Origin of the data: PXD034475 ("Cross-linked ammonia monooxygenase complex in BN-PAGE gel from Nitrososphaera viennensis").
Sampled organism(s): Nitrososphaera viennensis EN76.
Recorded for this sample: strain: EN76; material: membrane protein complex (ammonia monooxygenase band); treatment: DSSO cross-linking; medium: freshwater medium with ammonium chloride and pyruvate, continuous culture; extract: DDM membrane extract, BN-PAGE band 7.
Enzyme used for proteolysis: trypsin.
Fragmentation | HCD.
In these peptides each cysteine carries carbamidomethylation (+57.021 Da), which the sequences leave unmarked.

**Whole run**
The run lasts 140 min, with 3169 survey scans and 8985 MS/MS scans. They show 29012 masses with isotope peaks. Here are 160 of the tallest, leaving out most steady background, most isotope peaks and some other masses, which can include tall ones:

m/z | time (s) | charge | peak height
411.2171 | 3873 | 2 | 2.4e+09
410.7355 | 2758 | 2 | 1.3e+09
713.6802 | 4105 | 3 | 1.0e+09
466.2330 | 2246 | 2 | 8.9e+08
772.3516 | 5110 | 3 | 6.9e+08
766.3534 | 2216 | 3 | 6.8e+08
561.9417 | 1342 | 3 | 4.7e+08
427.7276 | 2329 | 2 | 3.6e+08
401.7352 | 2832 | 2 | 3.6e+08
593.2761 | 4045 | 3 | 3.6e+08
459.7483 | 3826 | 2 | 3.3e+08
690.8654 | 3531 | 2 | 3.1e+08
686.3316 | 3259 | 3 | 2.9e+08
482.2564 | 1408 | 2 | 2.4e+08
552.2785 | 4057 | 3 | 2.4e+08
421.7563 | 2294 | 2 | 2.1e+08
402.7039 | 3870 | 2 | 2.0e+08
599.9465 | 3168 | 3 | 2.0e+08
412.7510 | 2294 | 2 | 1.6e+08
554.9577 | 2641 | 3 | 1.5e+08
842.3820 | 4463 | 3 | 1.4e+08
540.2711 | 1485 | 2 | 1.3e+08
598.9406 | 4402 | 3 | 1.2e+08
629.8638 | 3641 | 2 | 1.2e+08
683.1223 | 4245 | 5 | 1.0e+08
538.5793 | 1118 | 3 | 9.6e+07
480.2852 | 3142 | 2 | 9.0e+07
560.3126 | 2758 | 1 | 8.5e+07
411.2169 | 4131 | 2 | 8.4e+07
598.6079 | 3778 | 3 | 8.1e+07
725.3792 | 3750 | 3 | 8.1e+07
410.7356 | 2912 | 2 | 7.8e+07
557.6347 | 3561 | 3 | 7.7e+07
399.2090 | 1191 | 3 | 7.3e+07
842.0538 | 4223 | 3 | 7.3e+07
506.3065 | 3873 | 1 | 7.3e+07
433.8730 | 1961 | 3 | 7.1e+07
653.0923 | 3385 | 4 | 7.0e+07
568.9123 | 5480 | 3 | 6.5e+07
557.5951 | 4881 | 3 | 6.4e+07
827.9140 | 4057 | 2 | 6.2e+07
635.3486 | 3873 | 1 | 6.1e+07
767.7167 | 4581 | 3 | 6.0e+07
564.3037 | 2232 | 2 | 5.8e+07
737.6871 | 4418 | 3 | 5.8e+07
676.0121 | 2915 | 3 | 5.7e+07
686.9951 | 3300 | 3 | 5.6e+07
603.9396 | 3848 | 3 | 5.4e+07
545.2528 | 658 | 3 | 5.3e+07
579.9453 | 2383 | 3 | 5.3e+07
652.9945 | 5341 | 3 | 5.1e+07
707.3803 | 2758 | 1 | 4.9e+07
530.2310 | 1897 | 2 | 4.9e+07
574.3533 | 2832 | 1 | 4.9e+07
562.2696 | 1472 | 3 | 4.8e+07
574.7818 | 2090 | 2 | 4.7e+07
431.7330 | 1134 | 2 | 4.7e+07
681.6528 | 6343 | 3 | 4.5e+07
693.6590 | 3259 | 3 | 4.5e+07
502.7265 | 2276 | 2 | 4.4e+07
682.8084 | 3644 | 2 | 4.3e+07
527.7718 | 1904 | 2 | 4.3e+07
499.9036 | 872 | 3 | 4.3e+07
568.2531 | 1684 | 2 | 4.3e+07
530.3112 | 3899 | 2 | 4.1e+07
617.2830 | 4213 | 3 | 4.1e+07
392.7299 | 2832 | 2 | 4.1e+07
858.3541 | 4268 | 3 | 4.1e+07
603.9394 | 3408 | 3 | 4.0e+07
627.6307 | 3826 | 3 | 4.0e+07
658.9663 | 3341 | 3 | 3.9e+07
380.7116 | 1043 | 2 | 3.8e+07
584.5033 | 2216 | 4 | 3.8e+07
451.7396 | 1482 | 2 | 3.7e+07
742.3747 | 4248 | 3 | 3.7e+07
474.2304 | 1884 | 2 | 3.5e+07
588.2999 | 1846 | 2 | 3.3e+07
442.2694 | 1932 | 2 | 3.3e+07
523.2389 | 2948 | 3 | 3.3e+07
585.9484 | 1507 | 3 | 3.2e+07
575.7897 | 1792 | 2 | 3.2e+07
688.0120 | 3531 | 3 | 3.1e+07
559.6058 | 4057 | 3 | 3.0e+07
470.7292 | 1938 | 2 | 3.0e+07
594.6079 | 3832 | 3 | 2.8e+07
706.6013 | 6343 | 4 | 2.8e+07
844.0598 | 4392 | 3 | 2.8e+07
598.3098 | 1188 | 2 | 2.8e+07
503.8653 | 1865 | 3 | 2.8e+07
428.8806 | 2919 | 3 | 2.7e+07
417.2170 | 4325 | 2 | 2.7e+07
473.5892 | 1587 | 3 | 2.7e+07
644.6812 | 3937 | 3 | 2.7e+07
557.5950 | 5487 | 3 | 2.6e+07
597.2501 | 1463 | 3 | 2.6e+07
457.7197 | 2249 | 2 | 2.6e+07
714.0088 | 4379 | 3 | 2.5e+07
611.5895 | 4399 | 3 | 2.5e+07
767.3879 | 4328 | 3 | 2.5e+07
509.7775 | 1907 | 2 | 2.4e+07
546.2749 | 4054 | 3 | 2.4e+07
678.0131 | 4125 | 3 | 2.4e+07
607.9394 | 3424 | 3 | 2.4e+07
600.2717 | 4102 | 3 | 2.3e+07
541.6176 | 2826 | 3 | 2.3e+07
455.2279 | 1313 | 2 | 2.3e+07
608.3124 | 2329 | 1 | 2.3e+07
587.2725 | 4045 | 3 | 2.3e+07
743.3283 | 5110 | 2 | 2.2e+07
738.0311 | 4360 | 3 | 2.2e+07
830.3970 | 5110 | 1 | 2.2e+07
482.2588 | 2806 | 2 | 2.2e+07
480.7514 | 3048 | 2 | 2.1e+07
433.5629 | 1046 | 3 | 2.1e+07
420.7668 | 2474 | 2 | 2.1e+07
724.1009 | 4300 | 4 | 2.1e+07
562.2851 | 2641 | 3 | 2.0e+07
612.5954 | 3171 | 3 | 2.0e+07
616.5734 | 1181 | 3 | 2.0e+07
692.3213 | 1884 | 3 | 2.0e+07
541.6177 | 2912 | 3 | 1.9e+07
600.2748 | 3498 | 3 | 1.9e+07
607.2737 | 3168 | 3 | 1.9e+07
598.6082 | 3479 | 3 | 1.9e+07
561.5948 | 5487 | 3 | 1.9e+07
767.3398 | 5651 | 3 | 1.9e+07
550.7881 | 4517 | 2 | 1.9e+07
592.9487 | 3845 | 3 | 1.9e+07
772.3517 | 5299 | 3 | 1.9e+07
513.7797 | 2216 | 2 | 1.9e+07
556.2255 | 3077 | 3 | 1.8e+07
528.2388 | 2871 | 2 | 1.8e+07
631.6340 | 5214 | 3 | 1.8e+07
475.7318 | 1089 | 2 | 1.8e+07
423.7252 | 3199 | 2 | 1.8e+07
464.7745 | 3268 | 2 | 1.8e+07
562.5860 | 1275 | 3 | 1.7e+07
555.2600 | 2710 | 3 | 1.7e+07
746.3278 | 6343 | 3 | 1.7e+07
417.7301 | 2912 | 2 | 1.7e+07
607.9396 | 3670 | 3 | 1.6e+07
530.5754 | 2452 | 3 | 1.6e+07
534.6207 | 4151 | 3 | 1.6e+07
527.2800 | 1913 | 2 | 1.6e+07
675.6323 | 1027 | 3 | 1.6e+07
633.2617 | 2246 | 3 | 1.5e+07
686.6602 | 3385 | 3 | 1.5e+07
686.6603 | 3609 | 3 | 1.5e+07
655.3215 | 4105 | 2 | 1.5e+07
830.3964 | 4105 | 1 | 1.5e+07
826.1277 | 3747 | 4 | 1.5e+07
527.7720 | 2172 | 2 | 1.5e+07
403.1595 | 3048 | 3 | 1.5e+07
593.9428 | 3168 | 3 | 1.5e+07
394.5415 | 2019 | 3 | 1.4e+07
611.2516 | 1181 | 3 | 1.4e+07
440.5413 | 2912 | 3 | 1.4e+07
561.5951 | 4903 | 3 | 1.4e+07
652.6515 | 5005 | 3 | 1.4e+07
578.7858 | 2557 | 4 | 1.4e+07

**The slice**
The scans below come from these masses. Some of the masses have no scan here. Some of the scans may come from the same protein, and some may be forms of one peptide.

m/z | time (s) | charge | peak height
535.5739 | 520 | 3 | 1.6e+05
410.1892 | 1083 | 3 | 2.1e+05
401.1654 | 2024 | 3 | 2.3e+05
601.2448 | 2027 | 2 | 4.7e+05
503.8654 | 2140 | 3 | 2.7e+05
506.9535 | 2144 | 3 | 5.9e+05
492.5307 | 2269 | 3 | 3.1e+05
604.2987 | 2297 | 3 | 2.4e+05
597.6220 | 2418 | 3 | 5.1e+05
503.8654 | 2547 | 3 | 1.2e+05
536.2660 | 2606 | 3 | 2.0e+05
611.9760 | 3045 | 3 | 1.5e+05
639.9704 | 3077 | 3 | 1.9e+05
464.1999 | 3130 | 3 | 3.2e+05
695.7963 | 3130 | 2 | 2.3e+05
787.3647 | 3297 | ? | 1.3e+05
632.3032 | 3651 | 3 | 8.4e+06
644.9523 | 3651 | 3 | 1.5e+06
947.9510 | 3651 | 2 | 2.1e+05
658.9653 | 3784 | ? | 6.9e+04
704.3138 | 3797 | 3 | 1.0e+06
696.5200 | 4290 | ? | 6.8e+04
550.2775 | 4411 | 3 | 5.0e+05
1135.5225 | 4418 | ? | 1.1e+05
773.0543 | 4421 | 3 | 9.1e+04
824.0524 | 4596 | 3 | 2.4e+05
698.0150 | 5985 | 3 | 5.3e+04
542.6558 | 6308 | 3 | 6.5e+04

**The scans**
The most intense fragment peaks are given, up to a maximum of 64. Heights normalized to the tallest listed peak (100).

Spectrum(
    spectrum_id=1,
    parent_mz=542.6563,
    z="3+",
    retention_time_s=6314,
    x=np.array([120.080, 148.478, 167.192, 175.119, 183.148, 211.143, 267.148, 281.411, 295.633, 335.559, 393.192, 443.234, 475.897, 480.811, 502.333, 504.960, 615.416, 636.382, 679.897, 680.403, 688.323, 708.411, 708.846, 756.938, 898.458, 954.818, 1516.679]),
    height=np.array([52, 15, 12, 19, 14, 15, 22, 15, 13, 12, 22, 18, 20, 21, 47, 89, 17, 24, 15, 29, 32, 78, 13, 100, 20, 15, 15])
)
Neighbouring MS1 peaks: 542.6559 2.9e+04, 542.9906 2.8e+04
Fragment matches:
175.119: y1
183.148: a2
211.143: b2
502.333: y4
504.960: y14+++
615.416: y5
636.382: y11++
679.897: y12++
688.323: b7
708.411: y13++
756.938: y14++
898.458: b9
Sequence: IPGSPVDIPLITLIR plus a sodium ion in place of a proton (+21.982 Da), site not determined 90%
From: DNA-directed RNA polymerase subunit beta (rpoB, A0A060HG39)

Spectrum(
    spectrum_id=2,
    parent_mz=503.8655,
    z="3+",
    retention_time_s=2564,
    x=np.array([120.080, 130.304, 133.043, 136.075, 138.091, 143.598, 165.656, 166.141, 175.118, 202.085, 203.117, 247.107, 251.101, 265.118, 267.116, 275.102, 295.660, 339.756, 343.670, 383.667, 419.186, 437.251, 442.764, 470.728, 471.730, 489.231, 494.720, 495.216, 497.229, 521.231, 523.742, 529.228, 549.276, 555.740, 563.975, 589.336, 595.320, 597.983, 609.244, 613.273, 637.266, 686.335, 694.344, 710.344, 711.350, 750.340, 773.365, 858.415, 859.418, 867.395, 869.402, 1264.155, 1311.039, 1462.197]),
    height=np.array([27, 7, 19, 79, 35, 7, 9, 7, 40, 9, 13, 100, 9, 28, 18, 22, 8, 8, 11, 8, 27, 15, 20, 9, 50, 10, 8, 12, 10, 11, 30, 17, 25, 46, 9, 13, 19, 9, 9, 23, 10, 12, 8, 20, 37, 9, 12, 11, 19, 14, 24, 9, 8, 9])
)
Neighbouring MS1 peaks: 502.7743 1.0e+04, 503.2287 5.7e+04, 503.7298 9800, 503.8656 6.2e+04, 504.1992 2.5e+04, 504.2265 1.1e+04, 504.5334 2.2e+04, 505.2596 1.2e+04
Fragment matches:
120.080: imm. F
133.043: imm. C(cam)
136.075: imm. Y
175.118: y1
265.118: a2
275.102: b2-H2O
383.667: y5++
497.229: y8-CH4SO++
529.228: y8++
549.276: y4-CH4SO
609.244: y9++
613.273: y4
Sequence: EYCGFSH[Oxidation]YQM[Oxidation]R 50%
From: Putative heme-copper oxidase subunit II (coxB, A0A060HPG5), if the peptide is right

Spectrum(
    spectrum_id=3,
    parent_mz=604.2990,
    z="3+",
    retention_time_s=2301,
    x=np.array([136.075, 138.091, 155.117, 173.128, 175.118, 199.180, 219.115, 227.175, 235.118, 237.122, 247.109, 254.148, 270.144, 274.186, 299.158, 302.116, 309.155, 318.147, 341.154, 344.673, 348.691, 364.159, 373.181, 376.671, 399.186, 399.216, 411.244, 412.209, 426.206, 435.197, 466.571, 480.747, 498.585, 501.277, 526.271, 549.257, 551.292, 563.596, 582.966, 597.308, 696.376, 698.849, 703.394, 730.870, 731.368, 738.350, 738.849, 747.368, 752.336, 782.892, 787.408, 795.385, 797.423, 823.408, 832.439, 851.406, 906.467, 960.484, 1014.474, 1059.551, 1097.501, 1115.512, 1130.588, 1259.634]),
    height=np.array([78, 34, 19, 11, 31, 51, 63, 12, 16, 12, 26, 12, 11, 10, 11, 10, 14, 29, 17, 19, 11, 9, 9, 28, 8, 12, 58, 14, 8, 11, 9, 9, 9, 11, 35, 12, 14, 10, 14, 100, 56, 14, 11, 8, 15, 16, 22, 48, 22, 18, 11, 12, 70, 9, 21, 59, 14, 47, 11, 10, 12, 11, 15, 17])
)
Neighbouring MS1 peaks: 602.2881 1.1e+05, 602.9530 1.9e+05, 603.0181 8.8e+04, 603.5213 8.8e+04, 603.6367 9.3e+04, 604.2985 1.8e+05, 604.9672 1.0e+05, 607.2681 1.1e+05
Fragment matches:
136.075: imm. Y
175.118: y1
219.115: a2
235.118: PH internal
247.109: b2
254.148: b3-CH4SO
274.186: y2
299.158: y5++
318.147: b3
341.154: b6++
348.691: y6++
364.159: PHE internal
376.671: b7++
399.216: y7++
411.244: y3
426.206: b8++
435.197: APHE internal
480.747: y8++
498.585: y13+++
526.271: y4
549.257: b10-H2O++
582.966: p-CH4SO+++
597.308: y5
696.376: y6
698.849: y12++
747.368: y13++
752.336: b7
782.892: y14++
787.408: b8-CH4SO
797.423: y7
823.408: a8
851.406: b8
960.484: y8
1014.474: b9
1059.551: y9
1097.501: b10-H2O
1115.512: b10
1130.588: y10
1259.634: y11
Sequence: M[Oxidation]VAPHEAVYTVADHVR 99%
From: Alanine--tRNA ligase (alaS, A0A060HL87)

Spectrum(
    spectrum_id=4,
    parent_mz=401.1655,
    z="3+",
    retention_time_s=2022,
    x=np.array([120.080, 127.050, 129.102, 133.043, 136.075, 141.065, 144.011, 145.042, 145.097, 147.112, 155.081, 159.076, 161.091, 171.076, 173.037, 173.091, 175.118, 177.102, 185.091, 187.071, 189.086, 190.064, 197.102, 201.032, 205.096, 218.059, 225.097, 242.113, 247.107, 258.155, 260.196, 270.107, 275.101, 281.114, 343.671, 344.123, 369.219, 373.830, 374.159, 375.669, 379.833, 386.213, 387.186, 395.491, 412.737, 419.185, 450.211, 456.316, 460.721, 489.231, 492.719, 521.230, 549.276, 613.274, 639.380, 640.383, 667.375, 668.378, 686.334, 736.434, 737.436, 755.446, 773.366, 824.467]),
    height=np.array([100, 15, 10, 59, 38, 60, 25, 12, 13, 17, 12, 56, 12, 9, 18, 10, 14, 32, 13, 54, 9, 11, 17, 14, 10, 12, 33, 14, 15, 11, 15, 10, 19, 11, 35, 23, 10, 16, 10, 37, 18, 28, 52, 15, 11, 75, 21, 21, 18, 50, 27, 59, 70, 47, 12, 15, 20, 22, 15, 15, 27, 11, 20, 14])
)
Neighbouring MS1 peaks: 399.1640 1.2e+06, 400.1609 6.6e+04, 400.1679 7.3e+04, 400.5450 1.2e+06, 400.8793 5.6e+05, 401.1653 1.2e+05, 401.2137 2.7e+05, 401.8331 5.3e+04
Fragment matches:
120.080: imm. F
133.043: a1
136.075: imm. Y
175.118: y1
190.064: a2
218.059: b2
258.155: y2-CH4SO
343.671: y5-CH4SO++
375.669: y5++
379.833: p-CH4SO+++
386.213: y3-CH4SO
387.186: y6-CH4SO++
395.491: p-NH3+++
419.185: y6++
450.211: y3
460.721: y7-CH4SO++
489.231: y8-CH4SO++
492.719: y7++
521.230: y8++
549.276: y4-CH4SO
613.274: y4
686.334: y5-CH4SO
773.366: y6-CH4SO
Sequence: CGFSHYQM[Oxidation]R 99%
From: Putative heme-copper oxidase subunit II (coxB, A0A060HPG5)

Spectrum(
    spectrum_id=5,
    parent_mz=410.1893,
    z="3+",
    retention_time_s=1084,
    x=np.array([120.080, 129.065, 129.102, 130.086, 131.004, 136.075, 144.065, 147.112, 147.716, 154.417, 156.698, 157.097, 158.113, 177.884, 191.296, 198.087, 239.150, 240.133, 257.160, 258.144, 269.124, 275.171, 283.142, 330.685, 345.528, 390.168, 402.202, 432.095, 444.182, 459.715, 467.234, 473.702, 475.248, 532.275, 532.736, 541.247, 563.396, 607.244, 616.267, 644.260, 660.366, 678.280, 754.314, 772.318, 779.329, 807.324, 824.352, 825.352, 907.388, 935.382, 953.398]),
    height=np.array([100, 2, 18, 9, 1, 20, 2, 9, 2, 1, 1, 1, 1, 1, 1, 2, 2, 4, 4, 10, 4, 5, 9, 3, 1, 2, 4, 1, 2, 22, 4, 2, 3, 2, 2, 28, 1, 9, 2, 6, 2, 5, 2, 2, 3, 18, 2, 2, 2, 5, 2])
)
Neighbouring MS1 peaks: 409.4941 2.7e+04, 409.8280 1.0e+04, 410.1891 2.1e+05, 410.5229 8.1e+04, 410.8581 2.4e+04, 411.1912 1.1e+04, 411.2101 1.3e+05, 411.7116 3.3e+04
Fragment matches:
120.080: imm. F
129.102: y1-H2O
130.086: y1-NH3
136.075: imm. Y
147.112: y1
257.160: y2-H2O
258.144: y2-NH3
275.171: y2
283.142: a2
402.202: y7++
444.182: DRGD internal
459.715: y8++
475.248: y4
541.247: y9++
754.314: b6
825.352: b7
Sequence: FYDRGDAEQK 99%
From: Alanine--tRNA ligase (alaS, A0A060HL87)

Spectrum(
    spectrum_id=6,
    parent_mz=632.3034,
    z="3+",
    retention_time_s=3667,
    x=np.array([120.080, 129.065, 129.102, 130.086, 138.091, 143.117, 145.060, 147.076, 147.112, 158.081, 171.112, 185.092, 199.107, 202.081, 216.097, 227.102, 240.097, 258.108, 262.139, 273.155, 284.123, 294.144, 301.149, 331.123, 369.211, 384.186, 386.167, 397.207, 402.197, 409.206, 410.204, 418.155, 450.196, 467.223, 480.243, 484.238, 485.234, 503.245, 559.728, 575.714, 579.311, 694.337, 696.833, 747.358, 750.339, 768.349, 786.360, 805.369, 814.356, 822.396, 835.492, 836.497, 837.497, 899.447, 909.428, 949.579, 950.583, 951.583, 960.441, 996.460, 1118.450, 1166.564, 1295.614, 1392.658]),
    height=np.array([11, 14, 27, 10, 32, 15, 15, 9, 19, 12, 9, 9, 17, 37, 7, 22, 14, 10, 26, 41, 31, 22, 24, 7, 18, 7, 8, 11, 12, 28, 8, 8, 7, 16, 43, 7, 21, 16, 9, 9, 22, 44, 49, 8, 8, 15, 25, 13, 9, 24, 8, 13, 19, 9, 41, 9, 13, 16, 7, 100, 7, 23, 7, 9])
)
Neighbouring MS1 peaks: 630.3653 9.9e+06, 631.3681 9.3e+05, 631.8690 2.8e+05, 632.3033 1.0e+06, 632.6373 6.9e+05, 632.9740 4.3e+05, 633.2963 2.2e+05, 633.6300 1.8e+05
Fragment matches:
120.080: imm. F
129.102: y1-H2O
130.086: y1-NH3
143.117: GI-CO internal
145.060: b2
147.112: y1
171.112: GI internal
199.107: TP internal
202.081: b3
216.097: SQ internal
227.102: PE internal
262.139: y2
273.155: a4
284.123: PEG internal
301.149: b4
331.123: SQD internal
384.186: b5-H2O
397.207: PEGI internal
402.197: b5
409.206: y3
418.155: SSQD internal
480.243: y4
484.238: PEGIS internal
485.234: b6-H2O
503.245: b6
579.311: y5
694.337: y6
696.833: y13++
747.358: y14++
768.349: b9-H2O
786.360: b9
805.369: y7-NH3
822.396: y7
899.447: b10
909.428: y8
996.460: y9
1166.564: y11
1295.614: y12
1392.658: y13
Sequence: SGGVTTPEGISSQDVAFDK 99%
From: Uncharacterized protein (NVIE_028080, A0A060HKP0)

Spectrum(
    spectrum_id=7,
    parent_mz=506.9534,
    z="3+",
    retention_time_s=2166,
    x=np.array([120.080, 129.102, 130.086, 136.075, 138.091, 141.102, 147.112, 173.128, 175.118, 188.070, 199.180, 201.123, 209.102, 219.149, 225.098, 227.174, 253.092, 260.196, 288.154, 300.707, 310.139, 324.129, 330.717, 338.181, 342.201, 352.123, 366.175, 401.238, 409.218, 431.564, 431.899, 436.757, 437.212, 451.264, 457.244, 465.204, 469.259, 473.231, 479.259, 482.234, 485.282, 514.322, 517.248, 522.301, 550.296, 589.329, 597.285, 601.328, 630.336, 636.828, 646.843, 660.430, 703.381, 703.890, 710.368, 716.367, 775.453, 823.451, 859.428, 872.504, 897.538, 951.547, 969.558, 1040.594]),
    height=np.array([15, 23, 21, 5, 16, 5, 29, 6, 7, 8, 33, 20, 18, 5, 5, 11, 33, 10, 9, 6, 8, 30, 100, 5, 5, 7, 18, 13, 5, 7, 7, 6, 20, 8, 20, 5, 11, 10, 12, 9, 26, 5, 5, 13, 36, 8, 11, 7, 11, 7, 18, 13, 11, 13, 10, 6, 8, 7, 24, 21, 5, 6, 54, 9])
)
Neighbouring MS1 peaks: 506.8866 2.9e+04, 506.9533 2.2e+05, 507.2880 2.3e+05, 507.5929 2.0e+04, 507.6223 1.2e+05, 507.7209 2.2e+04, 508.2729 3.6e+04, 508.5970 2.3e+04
Fragment matches:
129.102: y1-H2O
130.086: y1-NH3
147.112: y1
199.180: a2
209.102: HA internal
225.098: DH-CO internal
227.174: b2
253.092: DH internal
260.196: y2
288.154: SK[Lactyl] internal
310.139: PPD internal
324.129: DHA internal
330.717: y5++
342.201: b3
366.175: LDH internal
401.238: SK[Lactyl]I internal
431.564: y11+++
431.899: y11+++ isotope
436.757: y7++
437.212: LDHA internal
451.264: a4
469.259: y12+++
479.259: b4
485.282: y8++
514.322: SK[Lactyl]II internal
522.301: a5
550.296: b5
589.329: y10++
597.285: PPDSK[Lactyl] internal
630.336: b11++
646.843: y11++
660.430: y5
703.381: y12++
710.368: PPDSK[Lactyl]I internal
775.453: y6
859.428: b8
872.504: y7
951.547: y8-H2O
969.558: y8
1040.594: y9
Sequence: ILDHAPPDSK[Lactyl]IIK 60%
From: Putative heme-copper oxidase subunit II (coxB, A0A060HPG5), if the peptide is right

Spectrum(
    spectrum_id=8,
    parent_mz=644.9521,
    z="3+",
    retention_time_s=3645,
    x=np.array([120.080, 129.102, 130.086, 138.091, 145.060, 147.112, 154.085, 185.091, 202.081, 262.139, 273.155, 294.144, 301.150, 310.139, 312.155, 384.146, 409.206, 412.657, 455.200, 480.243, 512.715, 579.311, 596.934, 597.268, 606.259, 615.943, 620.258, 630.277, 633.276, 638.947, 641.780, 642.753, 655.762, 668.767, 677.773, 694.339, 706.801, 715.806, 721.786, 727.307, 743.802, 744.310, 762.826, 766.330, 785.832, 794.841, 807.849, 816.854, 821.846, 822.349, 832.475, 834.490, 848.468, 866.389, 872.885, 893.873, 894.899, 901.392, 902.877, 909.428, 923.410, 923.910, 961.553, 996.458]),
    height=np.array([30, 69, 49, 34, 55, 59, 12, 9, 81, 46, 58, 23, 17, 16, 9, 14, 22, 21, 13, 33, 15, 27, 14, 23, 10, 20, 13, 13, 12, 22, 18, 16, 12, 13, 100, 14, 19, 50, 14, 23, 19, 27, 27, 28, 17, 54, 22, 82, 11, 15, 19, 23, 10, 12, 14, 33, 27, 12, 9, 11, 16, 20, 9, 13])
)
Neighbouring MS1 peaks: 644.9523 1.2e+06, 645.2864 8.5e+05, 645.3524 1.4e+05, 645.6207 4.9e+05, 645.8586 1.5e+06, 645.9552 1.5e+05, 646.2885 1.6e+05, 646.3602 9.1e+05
Relative to scan 6, this peptide measures about 37.95 Da heavier. Shared peaks include that scan's y1, y2, y3, y4, y5, y6, y8 and y9. Moved by the same mass, divided by the ion's charge: that scan's y13++ to 715.806, y14++ to 766.330.
Fragment matches:
120.080: imm. F
129.102: y1-H2O
130.086: y1-NH3
145.060: b2
147.112: y1
202.081: b3
262.139: y2
273.155: a4
301.150: b4
409.206: y3
480.243: y4
579.311: y5
596.934: y17+++
597.268: y17+++ isotope
615.943: y18+++
638.947: p-H2O+++
694.339: y6
706.801: y13-H2O++
715.806: y13++
766.330: y14++
807.849: y15-H2O++
816.854: y15++
866.389: y16++
894.899: y17++
909.428: y8
923.410: y18++
923.910: y18++ isotope
996.458: y9
Sequence: SGGVTTPEGISSQDVAFDK + a calcium ion in place of two protons (+37.947 Da) (site open) 90%
From: Uncharacterized protein (NVIE_028080, A0A060HKP0)

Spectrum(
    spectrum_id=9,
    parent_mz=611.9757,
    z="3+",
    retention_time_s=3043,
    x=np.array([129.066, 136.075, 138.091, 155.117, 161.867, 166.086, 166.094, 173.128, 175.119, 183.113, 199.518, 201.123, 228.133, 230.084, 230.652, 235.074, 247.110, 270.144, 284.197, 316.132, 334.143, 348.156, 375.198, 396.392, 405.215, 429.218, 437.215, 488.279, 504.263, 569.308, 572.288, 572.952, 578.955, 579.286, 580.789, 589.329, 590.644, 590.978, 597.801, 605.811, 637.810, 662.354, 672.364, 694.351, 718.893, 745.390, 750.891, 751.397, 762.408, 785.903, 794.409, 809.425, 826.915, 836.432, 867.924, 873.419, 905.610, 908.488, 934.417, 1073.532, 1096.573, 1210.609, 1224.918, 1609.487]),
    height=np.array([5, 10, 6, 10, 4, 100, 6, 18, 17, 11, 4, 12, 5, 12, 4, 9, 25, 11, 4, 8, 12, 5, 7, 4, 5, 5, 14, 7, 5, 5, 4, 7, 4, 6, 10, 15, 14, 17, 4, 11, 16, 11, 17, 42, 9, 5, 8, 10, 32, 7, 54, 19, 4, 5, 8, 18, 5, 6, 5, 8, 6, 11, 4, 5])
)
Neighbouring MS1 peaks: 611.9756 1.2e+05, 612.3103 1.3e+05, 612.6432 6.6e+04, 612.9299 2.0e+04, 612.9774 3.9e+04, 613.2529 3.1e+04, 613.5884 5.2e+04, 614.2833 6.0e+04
Fragment matches:
175.119: y1
183.113: b2-CH4SO
247.110: b2
270.144: b3-CH4SO
316.132: b3-H2O
334.143: b3
348.156: M[Oxidation]SL internal
375.198: y3
405.215: y7-CH4SO++
429.218: b4-H2O
437.215: y7++
488.279: y4
578.955: y15+++
579.286: y15+++ isotope
580.789: y10++
589.329: y5
590.644: p-CH4SO+++
590.978: p-CH4SO+++ isotope
605.811: y11-CH4SO++
637.810: y11++
662.354: y12-CH4SO++
672.364: y6-CH4SO
694.351: y12++
718.893: y13-CH4SO++
750.891: y13++
751.397: y13++ isotope
762.408: y14-CH4SO++
785.903: y14-NH3++
794.409: y14++
809.425: y7-CH4SO
867.924: y15++
873.419: y7
908.488: y8-CH4SO
1073.532: y9
1096.573: y10-CH4SO
1210.609: y11-CH4SO
Sequence: VM[Oxidation]SLLNSTVHM[Oxidation]TIAER 99%
From: Exosome complex component Csl4 (csl4, A0A060HSZ7)

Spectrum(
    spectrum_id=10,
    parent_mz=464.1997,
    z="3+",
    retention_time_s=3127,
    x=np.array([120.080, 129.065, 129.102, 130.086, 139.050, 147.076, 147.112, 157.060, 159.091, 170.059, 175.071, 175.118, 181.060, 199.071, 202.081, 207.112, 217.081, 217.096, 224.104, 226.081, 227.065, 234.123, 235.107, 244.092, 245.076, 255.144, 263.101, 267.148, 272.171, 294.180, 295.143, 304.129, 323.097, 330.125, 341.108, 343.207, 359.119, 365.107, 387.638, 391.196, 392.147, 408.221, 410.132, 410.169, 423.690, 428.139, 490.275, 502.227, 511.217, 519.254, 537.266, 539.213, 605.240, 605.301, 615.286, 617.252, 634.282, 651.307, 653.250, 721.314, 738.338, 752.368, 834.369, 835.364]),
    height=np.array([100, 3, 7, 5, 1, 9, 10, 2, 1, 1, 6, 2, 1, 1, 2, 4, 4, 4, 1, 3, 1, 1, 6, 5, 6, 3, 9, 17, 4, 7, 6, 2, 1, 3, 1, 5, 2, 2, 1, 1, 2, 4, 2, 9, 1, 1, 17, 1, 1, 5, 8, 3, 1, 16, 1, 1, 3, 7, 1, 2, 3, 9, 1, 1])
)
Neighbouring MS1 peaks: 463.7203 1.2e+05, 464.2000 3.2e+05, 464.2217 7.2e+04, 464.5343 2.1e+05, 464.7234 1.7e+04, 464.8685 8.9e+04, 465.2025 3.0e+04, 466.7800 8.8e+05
Fragment matches:
120.080: imm. F
129.102: y1-H2O
130.086: y1-NH3
147.112: y1
202.081: NS internal
217.081: DE-CO internal
226.081: EN-H2O internal
227.065: DE-H2O internal
235.107: FD-CO internal
244.092: EN internal
245.076: DE internal
263.101: FD internal
267.148: a2
294.180: y2
295.143: b2
341.108: DEN-H2O internal
359.119: DEN internal
391.196: y3-NH3
392.147: FDE internal
408.221: y3
410.169: b3
511.217: a4
519.254: y4-H2O
537.266: y4
539.213: b4
634.282: y5-NH3
651.307: y5
653.250: b5
721.314: y6-NH3
738.338: y6
834.369: y7-H2O
Sequence: FFDENSNENFK 99%
From: Uncharacterized protein (NVIE_028080, A0A060HKP0)

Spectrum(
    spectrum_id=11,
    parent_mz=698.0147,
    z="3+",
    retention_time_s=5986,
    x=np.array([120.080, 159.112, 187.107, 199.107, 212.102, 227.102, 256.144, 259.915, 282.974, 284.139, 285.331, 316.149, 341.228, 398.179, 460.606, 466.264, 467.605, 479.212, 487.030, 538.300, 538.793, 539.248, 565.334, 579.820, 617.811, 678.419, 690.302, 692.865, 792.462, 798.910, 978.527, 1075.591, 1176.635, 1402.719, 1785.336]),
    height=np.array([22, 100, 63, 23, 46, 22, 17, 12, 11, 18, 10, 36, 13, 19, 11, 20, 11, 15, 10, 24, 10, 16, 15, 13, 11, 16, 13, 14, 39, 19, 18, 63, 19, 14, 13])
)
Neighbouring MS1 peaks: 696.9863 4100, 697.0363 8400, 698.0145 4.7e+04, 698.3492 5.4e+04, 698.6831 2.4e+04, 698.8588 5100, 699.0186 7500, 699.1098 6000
Fragment matches:
120.080: imm. F
159.112: a2
187.107: b2
199.107: TP internal
212.102: PN internal
227.102: PE internal
256.144: PW-CO internal
284.139: PW internal
316.149: b3
398.179: PWN internal
466.264: y4
479.212: b4
538.300: y9++
539.248: PNPET internal
565.334: y5
579.820: y10-H2O++
678.419: y6
690.302: b6
692.865: y12-H2O++
792.462: y7
798.910: y14-NH3++
978.527: y8
1075.591: y9
1176.635: y10
1402.719: y12
Sequence: SVEYPNPETPWNLVFATK 99%
From: Uncharacterized protein (NVIE_018480, A0A060HLK2)

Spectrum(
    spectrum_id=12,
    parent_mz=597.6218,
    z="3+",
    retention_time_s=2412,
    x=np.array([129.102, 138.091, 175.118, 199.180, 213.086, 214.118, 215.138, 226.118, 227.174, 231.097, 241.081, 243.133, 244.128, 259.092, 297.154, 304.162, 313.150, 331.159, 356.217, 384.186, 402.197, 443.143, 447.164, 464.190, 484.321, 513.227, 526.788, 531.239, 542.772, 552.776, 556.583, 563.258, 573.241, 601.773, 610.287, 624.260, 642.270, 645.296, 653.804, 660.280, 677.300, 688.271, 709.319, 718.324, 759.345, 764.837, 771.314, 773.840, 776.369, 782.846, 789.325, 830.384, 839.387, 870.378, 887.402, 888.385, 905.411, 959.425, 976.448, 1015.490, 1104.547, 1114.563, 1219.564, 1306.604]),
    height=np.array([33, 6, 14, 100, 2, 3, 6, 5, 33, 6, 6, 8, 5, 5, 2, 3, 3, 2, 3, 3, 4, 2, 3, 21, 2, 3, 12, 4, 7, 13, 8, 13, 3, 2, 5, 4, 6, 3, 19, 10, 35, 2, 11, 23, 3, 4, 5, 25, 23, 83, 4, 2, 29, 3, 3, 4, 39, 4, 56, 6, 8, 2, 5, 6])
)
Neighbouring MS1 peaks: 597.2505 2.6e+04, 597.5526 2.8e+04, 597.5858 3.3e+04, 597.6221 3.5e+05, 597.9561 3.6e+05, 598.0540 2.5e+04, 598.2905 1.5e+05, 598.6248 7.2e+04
Fragment matches:
175.118: y1
199.180: a2
214.118: VN internal
215.138: LE-CO internal
227.174: b2
231.097: EE-CO internal
241.081: EE-H2O internal
243.133: LE internal
244.128: DK internal
259.092: EE internal
304.162: y2
313.150: SDK-H2O internal
331.159: SDK internal
356.217: b3
402.197: SDKA internal
447.164: y3-NH3
464.190: y3
552.776: y9++
563.258: y4
601.773: y10-NH3++
610.287: y10++
645.296: y11-NH3++
653.804: y11++
660.280: y5-NH3
677.300: y5
709.319: y12-H2O++
718.324: y12++
759.345: y6-NH3
773.840: y13-H2O++
776.369: y6
782.846: y13++
830.384: y14-H2O++
839.387: y14++
887.402: y7-H2O
888.385: y7-NH3
905.411: y7
959.425: y8-NH3
976.448: y8
1015.490: b9
1104.547: y9
1114.563: b10
1219.564: y10
1306.604: y11
Sequence: LLEESDKAEVNVCER 99%
From: DNA-directed RNA polymerase subunit beta (rpoB, A0A060HG39)

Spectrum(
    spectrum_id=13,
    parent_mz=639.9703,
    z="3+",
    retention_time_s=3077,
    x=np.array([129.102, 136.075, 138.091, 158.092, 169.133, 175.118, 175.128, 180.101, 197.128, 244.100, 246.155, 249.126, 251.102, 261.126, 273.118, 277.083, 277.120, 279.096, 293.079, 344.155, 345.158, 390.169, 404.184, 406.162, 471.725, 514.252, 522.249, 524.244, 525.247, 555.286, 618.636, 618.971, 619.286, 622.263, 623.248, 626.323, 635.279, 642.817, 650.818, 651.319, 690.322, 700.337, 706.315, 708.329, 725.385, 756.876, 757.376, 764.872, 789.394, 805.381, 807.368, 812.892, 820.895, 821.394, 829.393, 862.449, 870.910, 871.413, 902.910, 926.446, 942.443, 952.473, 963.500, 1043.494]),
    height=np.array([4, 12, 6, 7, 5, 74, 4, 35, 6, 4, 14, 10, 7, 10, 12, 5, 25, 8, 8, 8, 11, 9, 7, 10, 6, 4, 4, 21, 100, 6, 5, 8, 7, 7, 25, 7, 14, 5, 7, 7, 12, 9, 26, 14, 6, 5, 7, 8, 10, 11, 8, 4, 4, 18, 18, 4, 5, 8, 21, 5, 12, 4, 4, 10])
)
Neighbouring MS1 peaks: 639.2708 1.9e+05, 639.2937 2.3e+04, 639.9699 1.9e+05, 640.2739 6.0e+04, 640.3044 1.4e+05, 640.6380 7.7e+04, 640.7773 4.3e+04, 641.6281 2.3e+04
Fragment matches:
158.092: y1-NH3
175.118: y1
197.128: b2-CH4SO
246.155: y2
261.126: b2
390.169: b3
471.725: y8++
522.249: y9++
618.636: p-CH4SO+++
618.971: p-CH4SO+++ isotope
635.279: y5
650.818: y12++
651.319: y12++ isotope
706.315: y6
708.329: y13++
764.872: y14++
805.381: y7
829.393: y15++
870.910: y16-CH4SO++
871.413: y16-CH4SO++ isotope
902.910: y16++
942.443: y8
1043.494: y9
Sequence: IM[Oxidation]ELDGSITHVAPM[Dioxidation]EAR 85%
From: DNA-directed RNA polymerase subunit beta (rpoB, A0A060HG39)

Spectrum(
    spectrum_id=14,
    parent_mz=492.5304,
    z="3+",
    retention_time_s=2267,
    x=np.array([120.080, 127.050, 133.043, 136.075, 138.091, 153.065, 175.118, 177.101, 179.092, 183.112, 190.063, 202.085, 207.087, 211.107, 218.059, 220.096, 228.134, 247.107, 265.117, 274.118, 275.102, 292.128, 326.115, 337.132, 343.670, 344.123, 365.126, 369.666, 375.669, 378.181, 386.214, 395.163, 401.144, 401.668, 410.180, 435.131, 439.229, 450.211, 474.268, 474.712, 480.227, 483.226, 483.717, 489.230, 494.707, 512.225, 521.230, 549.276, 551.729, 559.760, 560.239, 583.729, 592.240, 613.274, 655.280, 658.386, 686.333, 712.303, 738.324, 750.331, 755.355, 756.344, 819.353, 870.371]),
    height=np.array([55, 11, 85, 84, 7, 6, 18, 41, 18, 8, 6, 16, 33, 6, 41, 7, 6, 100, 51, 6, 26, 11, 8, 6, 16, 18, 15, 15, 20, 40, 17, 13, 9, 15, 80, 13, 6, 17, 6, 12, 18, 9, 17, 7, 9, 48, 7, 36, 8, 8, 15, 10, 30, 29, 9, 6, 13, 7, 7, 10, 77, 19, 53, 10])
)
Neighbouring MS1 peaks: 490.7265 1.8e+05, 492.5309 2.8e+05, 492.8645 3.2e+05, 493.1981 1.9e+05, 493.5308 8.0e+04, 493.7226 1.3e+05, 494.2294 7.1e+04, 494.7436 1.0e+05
Relative to scan 4, this peptide measures about 274.09 Da heavier. Recurring here: scan 4's y1, y3, y4 and y5++.
Fragment matches:
120.080: imm. F
133.043: imm. C(cam)
136.075: imm. Y
153.065: y2-NH3++
175.118: y1
179.092: S[Dehydrated]H-CO internal
190.063: CG-CO internal
207.087: S[Dehydrated]H internal
218.059: CG internal
265.117: a2
274.118: GFS[Dehydrated] internal
275.102: b2-H2O
292.128: YQ internal
343.670: y5-CH4SO++
365.126: CGF internal
375.669: y5++
378.181: y6-CH4SO++
386.214: y3-CH4SO
395.163: y9+++
401.668: y6-NH3++
410.180: y6++
435.131: b3-H2O
450.211: y3
474.712: y7-H2O++
480.227: y8-CH4SO++
483.717: y7++
512.225: y8++
549.276: y4-CH4SO
560.239: y9-CH4SO++
583.729: y9-NH3++
592.240: y9++
613.274: y4
686.333: y5-CH4SO
750.331: y5
755.355: y6-CH4SO
819.353: y6
Sequence: EYCGFS[Dehydrated]HYQM[Oxidation]R 90%
From: Putative heme-copper oxidase subunit II (coxB, A0A060HPG5)

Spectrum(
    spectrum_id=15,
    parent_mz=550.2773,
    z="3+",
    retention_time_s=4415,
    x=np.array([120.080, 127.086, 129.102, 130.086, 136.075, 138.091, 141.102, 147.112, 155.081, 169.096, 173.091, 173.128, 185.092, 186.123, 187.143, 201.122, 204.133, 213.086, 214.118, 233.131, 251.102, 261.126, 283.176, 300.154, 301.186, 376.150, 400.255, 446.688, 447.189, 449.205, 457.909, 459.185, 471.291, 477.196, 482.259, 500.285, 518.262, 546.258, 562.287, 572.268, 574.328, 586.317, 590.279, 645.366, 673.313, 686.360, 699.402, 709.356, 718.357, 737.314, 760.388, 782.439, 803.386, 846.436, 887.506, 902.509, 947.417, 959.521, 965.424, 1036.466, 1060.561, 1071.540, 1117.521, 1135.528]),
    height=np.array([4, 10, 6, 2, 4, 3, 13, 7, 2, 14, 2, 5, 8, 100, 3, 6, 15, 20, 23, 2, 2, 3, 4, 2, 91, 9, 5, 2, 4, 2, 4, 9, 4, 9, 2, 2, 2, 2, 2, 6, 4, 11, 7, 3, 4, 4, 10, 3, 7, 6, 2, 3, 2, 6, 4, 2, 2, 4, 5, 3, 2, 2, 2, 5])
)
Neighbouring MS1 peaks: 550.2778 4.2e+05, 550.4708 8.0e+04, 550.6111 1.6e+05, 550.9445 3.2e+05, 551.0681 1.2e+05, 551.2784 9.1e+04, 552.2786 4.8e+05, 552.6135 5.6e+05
Fragment matches:
127.086: PG-CO internal
129.102: y1-H2O
130.086: y1-NH3
136.075: imm. Y
147.112: y1
155.081: PG internal
185.092: PD-CO internal
186.123: a2
204.133: y2
213.086: PD internal
214.118: b2
233.131: LM[Oxidation]-CO internal
261.126: LM[Oxidation] internal
283.176: a3
300.154: LDA internal
301.186: y3
376.150: PDY internal
400.255: y4
447.189: M[Oxidation]LDA internal
471.291: y5
477.196: PDYT internal
586.317: y6
590.279: PDYTL internal
686.360: y13-CH4SO++
699.402: y7
709.356: y13-H2O++
718.357: y13++
737.314: PDYTLM[Oxidation] internal
782.439: y8-CH4SO
803.386: b7
846.436: y8
959.521: y9
1060.561: y10
Sequence: NVPDYTLM[Oxidation]LDAVPGK 99%
From: Putative heme-copper oxidase subunit II (coxB, A0A060HPG5)

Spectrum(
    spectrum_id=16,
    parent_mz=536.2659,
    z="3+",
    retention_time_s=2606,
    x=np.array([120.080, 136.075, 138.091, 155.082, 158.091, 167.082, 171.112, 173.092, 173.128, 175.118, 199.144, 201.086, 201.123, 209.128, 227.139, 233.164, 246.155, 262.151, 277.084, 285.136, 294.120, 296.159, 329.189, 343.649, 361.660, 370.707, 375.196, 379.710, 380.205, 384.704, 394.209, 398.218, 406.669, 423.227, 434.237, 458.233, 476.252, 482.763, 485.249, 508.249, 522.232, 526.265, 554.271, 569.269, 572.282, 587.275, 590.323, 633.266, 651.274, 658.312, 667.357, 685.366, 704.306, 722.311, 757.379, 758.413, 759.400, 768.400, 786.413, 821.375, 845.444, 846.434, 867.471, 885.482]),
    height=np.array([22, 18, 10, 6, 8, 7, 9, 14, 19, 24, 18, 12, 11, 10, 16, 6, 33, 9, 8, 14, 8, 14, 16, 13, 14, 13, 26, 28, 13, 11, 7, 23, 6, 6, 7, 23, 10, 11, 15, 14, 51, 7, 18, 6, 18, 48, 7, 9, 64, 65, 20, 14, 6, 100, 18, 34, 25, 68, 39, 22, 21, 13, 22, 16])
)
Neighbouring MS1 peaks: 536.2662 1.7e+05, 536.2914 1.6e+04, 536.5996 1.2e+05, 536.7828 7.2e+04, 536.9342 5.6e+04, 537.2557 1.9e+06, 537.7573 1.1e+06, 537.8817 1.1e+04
Fragment matches:
120.080: imm. F
158.091: y1-NH3
171.112: VA internal
173.092: AE-CO internal
173.128: SI-CO internal
175.118: y1
201.086: AE internal
201.123: SI internal
233.164: a2
246.155: y2
277.084: EM[Oxidation] internal
361.660: y6++
375.196: y3
380.205: b3-H2O
384.704: b7-H2O++
398.218: b3
434.237: b8-H2O++
458.233: y4-CH4SO
485.249: b4
522.232: y4
554.271: b5-H2O
572.282: b5
587.275: y5-CH4SO
633.266: y5-H2O
651.274: y5
658.312: y6-CH4SO
667.357: b6-H2O
685.366: b6
704.306: y6-H2O
722.311: y6
757.379: y7-CH4SO
758.413: a7
768.400: b7-H2O
786.413: b7
821.375: y7
867.471: b8-H2O
885.482: b8
Sequence: FLHSSITVAEM[Oxidation]EAR 99%
From: ABC efflux transporter, permease protein (NVIE_019690, A0A060HM10)

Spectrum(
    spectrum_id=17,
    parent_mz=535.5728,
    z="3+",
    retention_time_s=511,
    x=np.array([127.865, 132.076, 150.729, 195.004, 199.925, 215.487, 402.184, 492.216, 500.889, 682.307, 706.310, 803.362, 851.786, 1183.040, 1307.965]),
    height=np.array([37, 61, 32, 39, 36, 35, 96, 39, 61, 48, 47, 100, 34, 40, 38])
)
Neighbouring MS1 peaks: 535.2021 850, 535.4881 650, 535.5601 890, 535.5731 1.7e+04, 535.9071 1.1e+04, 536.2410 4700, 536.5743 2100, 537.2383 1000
Fragment matches:
402.184: y7++
706.310: y6
803.362: y7
Sequence: NQDHVAHPSNQSDR 60%
From: Piwi domain-containing protein (NVIE_009060, A0A060HNJ0), if the peptide is right

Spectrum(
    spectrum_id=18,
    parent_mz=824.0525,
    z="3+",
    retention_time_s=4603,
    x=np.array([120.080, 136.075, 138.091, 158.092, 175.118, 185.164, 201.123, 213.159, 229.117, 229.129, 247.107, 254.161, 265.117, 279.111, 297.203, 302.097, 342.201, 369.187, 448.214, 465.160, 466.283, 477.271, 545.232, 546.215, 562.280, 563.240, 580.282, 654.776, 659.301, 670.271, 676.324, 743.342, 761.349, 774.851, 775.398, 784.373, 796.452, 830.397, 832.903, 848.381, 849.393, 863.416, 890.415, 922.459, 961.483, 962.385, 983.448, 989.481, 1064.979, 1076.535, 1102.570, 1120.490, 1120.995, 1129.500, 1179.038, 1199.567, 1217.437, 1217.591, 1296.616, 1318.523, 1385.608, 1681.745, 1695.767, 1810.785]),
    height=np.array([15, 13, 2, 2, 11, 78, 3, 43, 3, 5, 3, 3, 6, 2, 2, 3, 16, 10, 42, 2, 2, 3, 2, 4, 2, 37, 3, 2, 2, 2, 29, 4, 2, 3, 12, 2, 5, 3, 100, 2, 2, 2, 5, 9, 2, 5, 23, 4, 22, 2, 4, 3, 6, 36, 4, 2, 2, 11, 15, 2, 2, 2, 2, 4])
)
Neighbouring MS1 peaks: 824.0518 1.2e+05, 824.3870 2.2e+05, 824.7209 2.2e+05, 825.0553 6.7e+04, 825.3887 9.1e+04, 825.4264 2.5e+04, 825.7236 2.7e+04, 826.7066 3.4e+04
Fragment matches:
120.080: imm. F
136.075: imm. Y
158.092: y1-NH3
175.118: y1
185.164: a2
201.123: VE-CO internal
213.159: b2
229.117: VE internal
254.161: PR internal
302.097: GED internal
342.201: b3
369.187: DPR internal
448.214: y4
465.160: YGED internal
545.232: y5-H2O
546.215: y5-NH3
562.280: b5
563.240: y5
580.282: PRDPGG internal
659.301: y6-NH3
676.324: y6
774.851: b14++
775.398: y7
784.373: y14++
832.903: y15++
848.381: b15++
890.415: y16++
922.459: y8
983.448: y18++
1064.979: y19++
1120.490: y20-H2O++
1120.995: y20-NH3++
1129.500: y20++
1179.038: y21++
1199.567: y11
1296.616: y12
1695.767: b15
Sequence: LVEYGEDPRDPGGYFVIN[Deamidated]GSER 99%
From: DNA-directed RNA polymerase subunit beta (rpoB, A0A060HG39)

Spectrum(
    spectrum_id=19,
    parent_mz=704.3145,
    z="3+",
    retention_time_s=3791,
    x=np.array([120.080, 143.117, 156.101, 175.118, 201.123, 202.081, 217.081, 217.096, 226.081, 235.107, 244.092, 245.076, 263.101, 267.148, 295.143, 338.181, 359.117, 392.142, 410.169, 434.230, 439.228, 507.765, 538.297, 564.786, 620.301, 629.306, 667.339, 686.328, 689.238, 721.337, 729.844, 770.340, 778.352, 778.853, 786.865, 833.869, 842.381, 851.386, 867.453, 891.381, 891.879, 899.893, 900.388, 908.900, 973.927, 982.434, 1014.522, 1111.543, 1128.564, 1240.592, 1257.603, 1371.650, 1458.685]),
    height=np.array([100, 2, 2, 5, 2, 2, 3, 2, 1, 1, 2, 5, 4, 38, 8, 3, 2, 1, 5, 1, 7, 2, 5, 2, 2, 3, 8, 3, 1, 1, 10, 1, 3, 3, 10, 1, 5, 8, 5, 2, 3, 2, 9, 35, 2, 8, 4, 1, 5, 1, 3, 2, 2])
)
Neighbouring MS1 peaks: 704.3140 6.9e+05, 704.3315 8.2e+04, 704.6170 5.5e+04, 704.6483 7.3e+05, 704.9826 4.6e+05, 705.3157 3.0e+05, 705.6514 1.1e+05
Fragment matches: nothing assigned
Sequence: no confident match

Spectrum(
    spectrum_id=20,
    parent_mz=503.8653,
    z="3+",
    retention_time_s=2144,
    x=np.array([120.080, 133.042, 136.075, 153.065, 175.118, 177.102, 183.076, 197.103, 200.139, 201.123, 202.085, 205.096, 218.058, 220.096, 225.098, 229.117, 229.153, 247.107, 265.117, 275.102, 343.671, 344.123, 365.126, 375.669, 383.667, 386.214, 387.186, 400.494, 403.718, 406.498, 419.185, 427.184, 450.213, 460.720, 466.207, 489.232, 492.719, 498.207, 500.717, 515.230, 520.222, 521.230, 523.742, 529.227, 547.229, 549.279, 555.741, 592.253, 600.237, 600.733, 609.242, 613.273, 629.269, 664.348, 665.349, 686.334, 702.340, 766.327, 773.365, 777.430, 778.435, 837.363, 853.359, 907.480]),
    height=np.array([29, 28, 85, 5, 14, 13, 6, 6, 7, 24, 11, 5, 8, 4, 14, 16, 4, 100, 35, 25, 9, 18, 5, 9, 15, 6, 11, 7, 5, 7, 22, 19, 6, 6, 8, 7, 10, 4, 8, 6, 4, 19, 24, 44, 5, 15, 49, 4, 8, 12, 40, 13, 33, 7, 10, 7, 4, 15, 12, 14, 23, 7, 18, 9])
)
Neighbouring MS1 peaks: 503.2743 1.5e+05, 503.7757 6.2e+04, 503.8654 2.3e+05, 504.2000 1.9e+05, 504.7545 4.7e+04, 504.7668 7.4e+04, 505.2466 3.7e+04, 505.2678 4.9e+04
Compared with scan 14, the neutral mass is about 34.00 Da heavier. Shared peaks include that scan's y1. Shifted by that mass, divided by the ion's charge: scan 14's y6 to 853.359, y6++ to 427.184, y7++ to 500.717, y8++ to 529.227, y9++ to 609.242.
Fragment matches:
120.080: imm. F
133.042: imm. C(cam)
136.075: imm. Y
175.118: y1
177.102: GF-CO internal
197.103: SH-CO internal
205.096: GF internal
218.058: CG internal
225.098: SH internal
265.117: a2
275.102: b2-H2O
365.126: CGF internal
383.667: y5++
406.498: y9+++
427.184: y6++
466.207: y3
500.717: y7++
520.222: y8-H2O++
529.227: y8++
600.237: y9-H2O++
600.733: y9-NH3++
609.242: y9++
629.269: y4
766.327: y5
853.359: y6
Sequence: EYCGFSHYQM[Dioxidation]R 90%
From: Putative heme-copper oxidase subunit II (coxB, A0A060HPG5)

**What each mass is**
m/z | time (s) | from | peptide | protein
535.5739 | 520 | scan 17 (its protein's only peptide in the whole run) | NQDHVAHPSNQSDR (uncertain) | Piwi domain-containing protein (A0A060HNJ0), if the peptide is right (rests on one peptide)
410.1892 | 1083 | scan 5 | FYDRGDAEQK | alaS
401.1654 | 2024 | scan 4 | CGFSHYQM[Oxidation]R | coxB
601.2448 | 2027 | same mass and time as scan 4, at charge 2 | CGFSHYQM[Oxidation]R | coxB
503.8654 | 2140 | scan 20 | EYCGFSHYQM[Dioxidation]R | coxB
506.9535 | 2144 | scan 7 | ILDHAPPDSK[Lactyl]IIK (uncertain) | coxB, if the peptide is right
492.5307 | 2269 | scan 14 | EYCGFS[Dehydrated]HYQM[Oxidation]R | coxB
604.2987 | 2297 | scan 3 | M[Oxidation]VAPHEAVYTVADHVR | alaS
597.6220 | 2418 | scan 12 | LLEESDKAEVNVCER | rpoB
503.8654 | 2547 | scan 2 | EYCGFSH[Oxidation]YQM[Oxidation]R (uncertain) | coxB, if the peptide is right
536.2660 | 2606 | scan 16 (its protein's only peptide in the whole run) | FLHSSITVAEM[Oxidation]EAR | ABC efflux transporter, permease protein (A0A060HM10) (rests on one peptide)
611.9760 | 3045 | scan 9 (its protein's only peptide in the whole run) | VM[Oxidation]SLLNSTVHM[Oxidation]TIAER | csl4 (rests on one peptide)
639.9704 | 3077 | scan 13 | IM[Oxidation]ELDGSITHVAPM[Dioxidation]EAR | rpoB
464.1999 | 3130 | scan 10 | FFDENSNENFK | Uncharacterized protein (A0A060HKP0)
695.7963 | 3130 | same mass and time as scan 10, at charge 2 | FFDENSNENFK | Uncharacterized protein (A0A060HKP0)
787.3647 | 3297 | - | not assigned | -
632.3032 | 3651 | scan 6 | SGGVTTPEGISSQDVAFDK | Uncharacterized protein (A0A060HKP0)
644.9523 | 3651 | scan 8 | SGGVTTPEGISSQDVAFDK plus a calcium ion in place of two protons (+37.947 Da), site not determined | Uncharacterized protein (A0A060HKP0)
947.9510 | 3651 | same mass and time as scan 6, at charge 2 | SGGVTTPEGISSQDVAFDK | Uncharacterized protein (A0A060HKP0)
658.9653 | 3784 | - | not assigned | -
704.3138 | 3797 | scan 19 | not assigned | -
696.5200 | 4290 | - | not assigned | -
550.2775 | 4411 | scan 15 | NVPDYTLM[Oxidation]LDAVPGK | coxB
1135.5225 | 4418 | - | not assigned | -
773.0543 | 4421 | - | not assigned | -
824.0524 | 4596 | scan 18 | LVEYGEDPRDPGGYFVIN[Deamidated]GSER | rpoB
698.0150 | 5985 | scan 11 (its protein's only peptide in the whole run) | SVEYPNPETPWNLVFATK | Uncharacterized protein (A0A060HLK2) (rests on one peptide)
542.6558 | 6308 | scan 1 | IPGSPVDIPLITLIR, carrying a sodium ion in place of a proton (+21.982 Da) at an undetermined site | rpoB

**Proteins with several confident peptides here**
- Scans 1, 12, 13 and 18: 4 peptides of DNA-directed RNA polymerase subunit beta (rpoB, A0A060HG39). These scans cover residues 38-54, 106-127, 182-196 and 1015-1029 of its 1085 residues.
- Scans 3 and 5: 2 peptides of Alanine--tRNA ligase (alaS, A0A060HL87). These scans cover residues 317-332 and 659-668 of its 909 residues.
- Scans 4, 14, 15 and 20: 3 peptides of Putative heme-copper oxidase subunit II (coxB, A0A060HPG5). These scans cover residues 87-101 and 121-131 of its 163 residues. Scans 2 and 7 may belong here too.
- Scans 6, 8 and 10: 2 peptides of Uncharacterized protein (NVIE_028080, A0A060HKP0). These scans cover residues 69-79 and 390-408 of its 463 residues.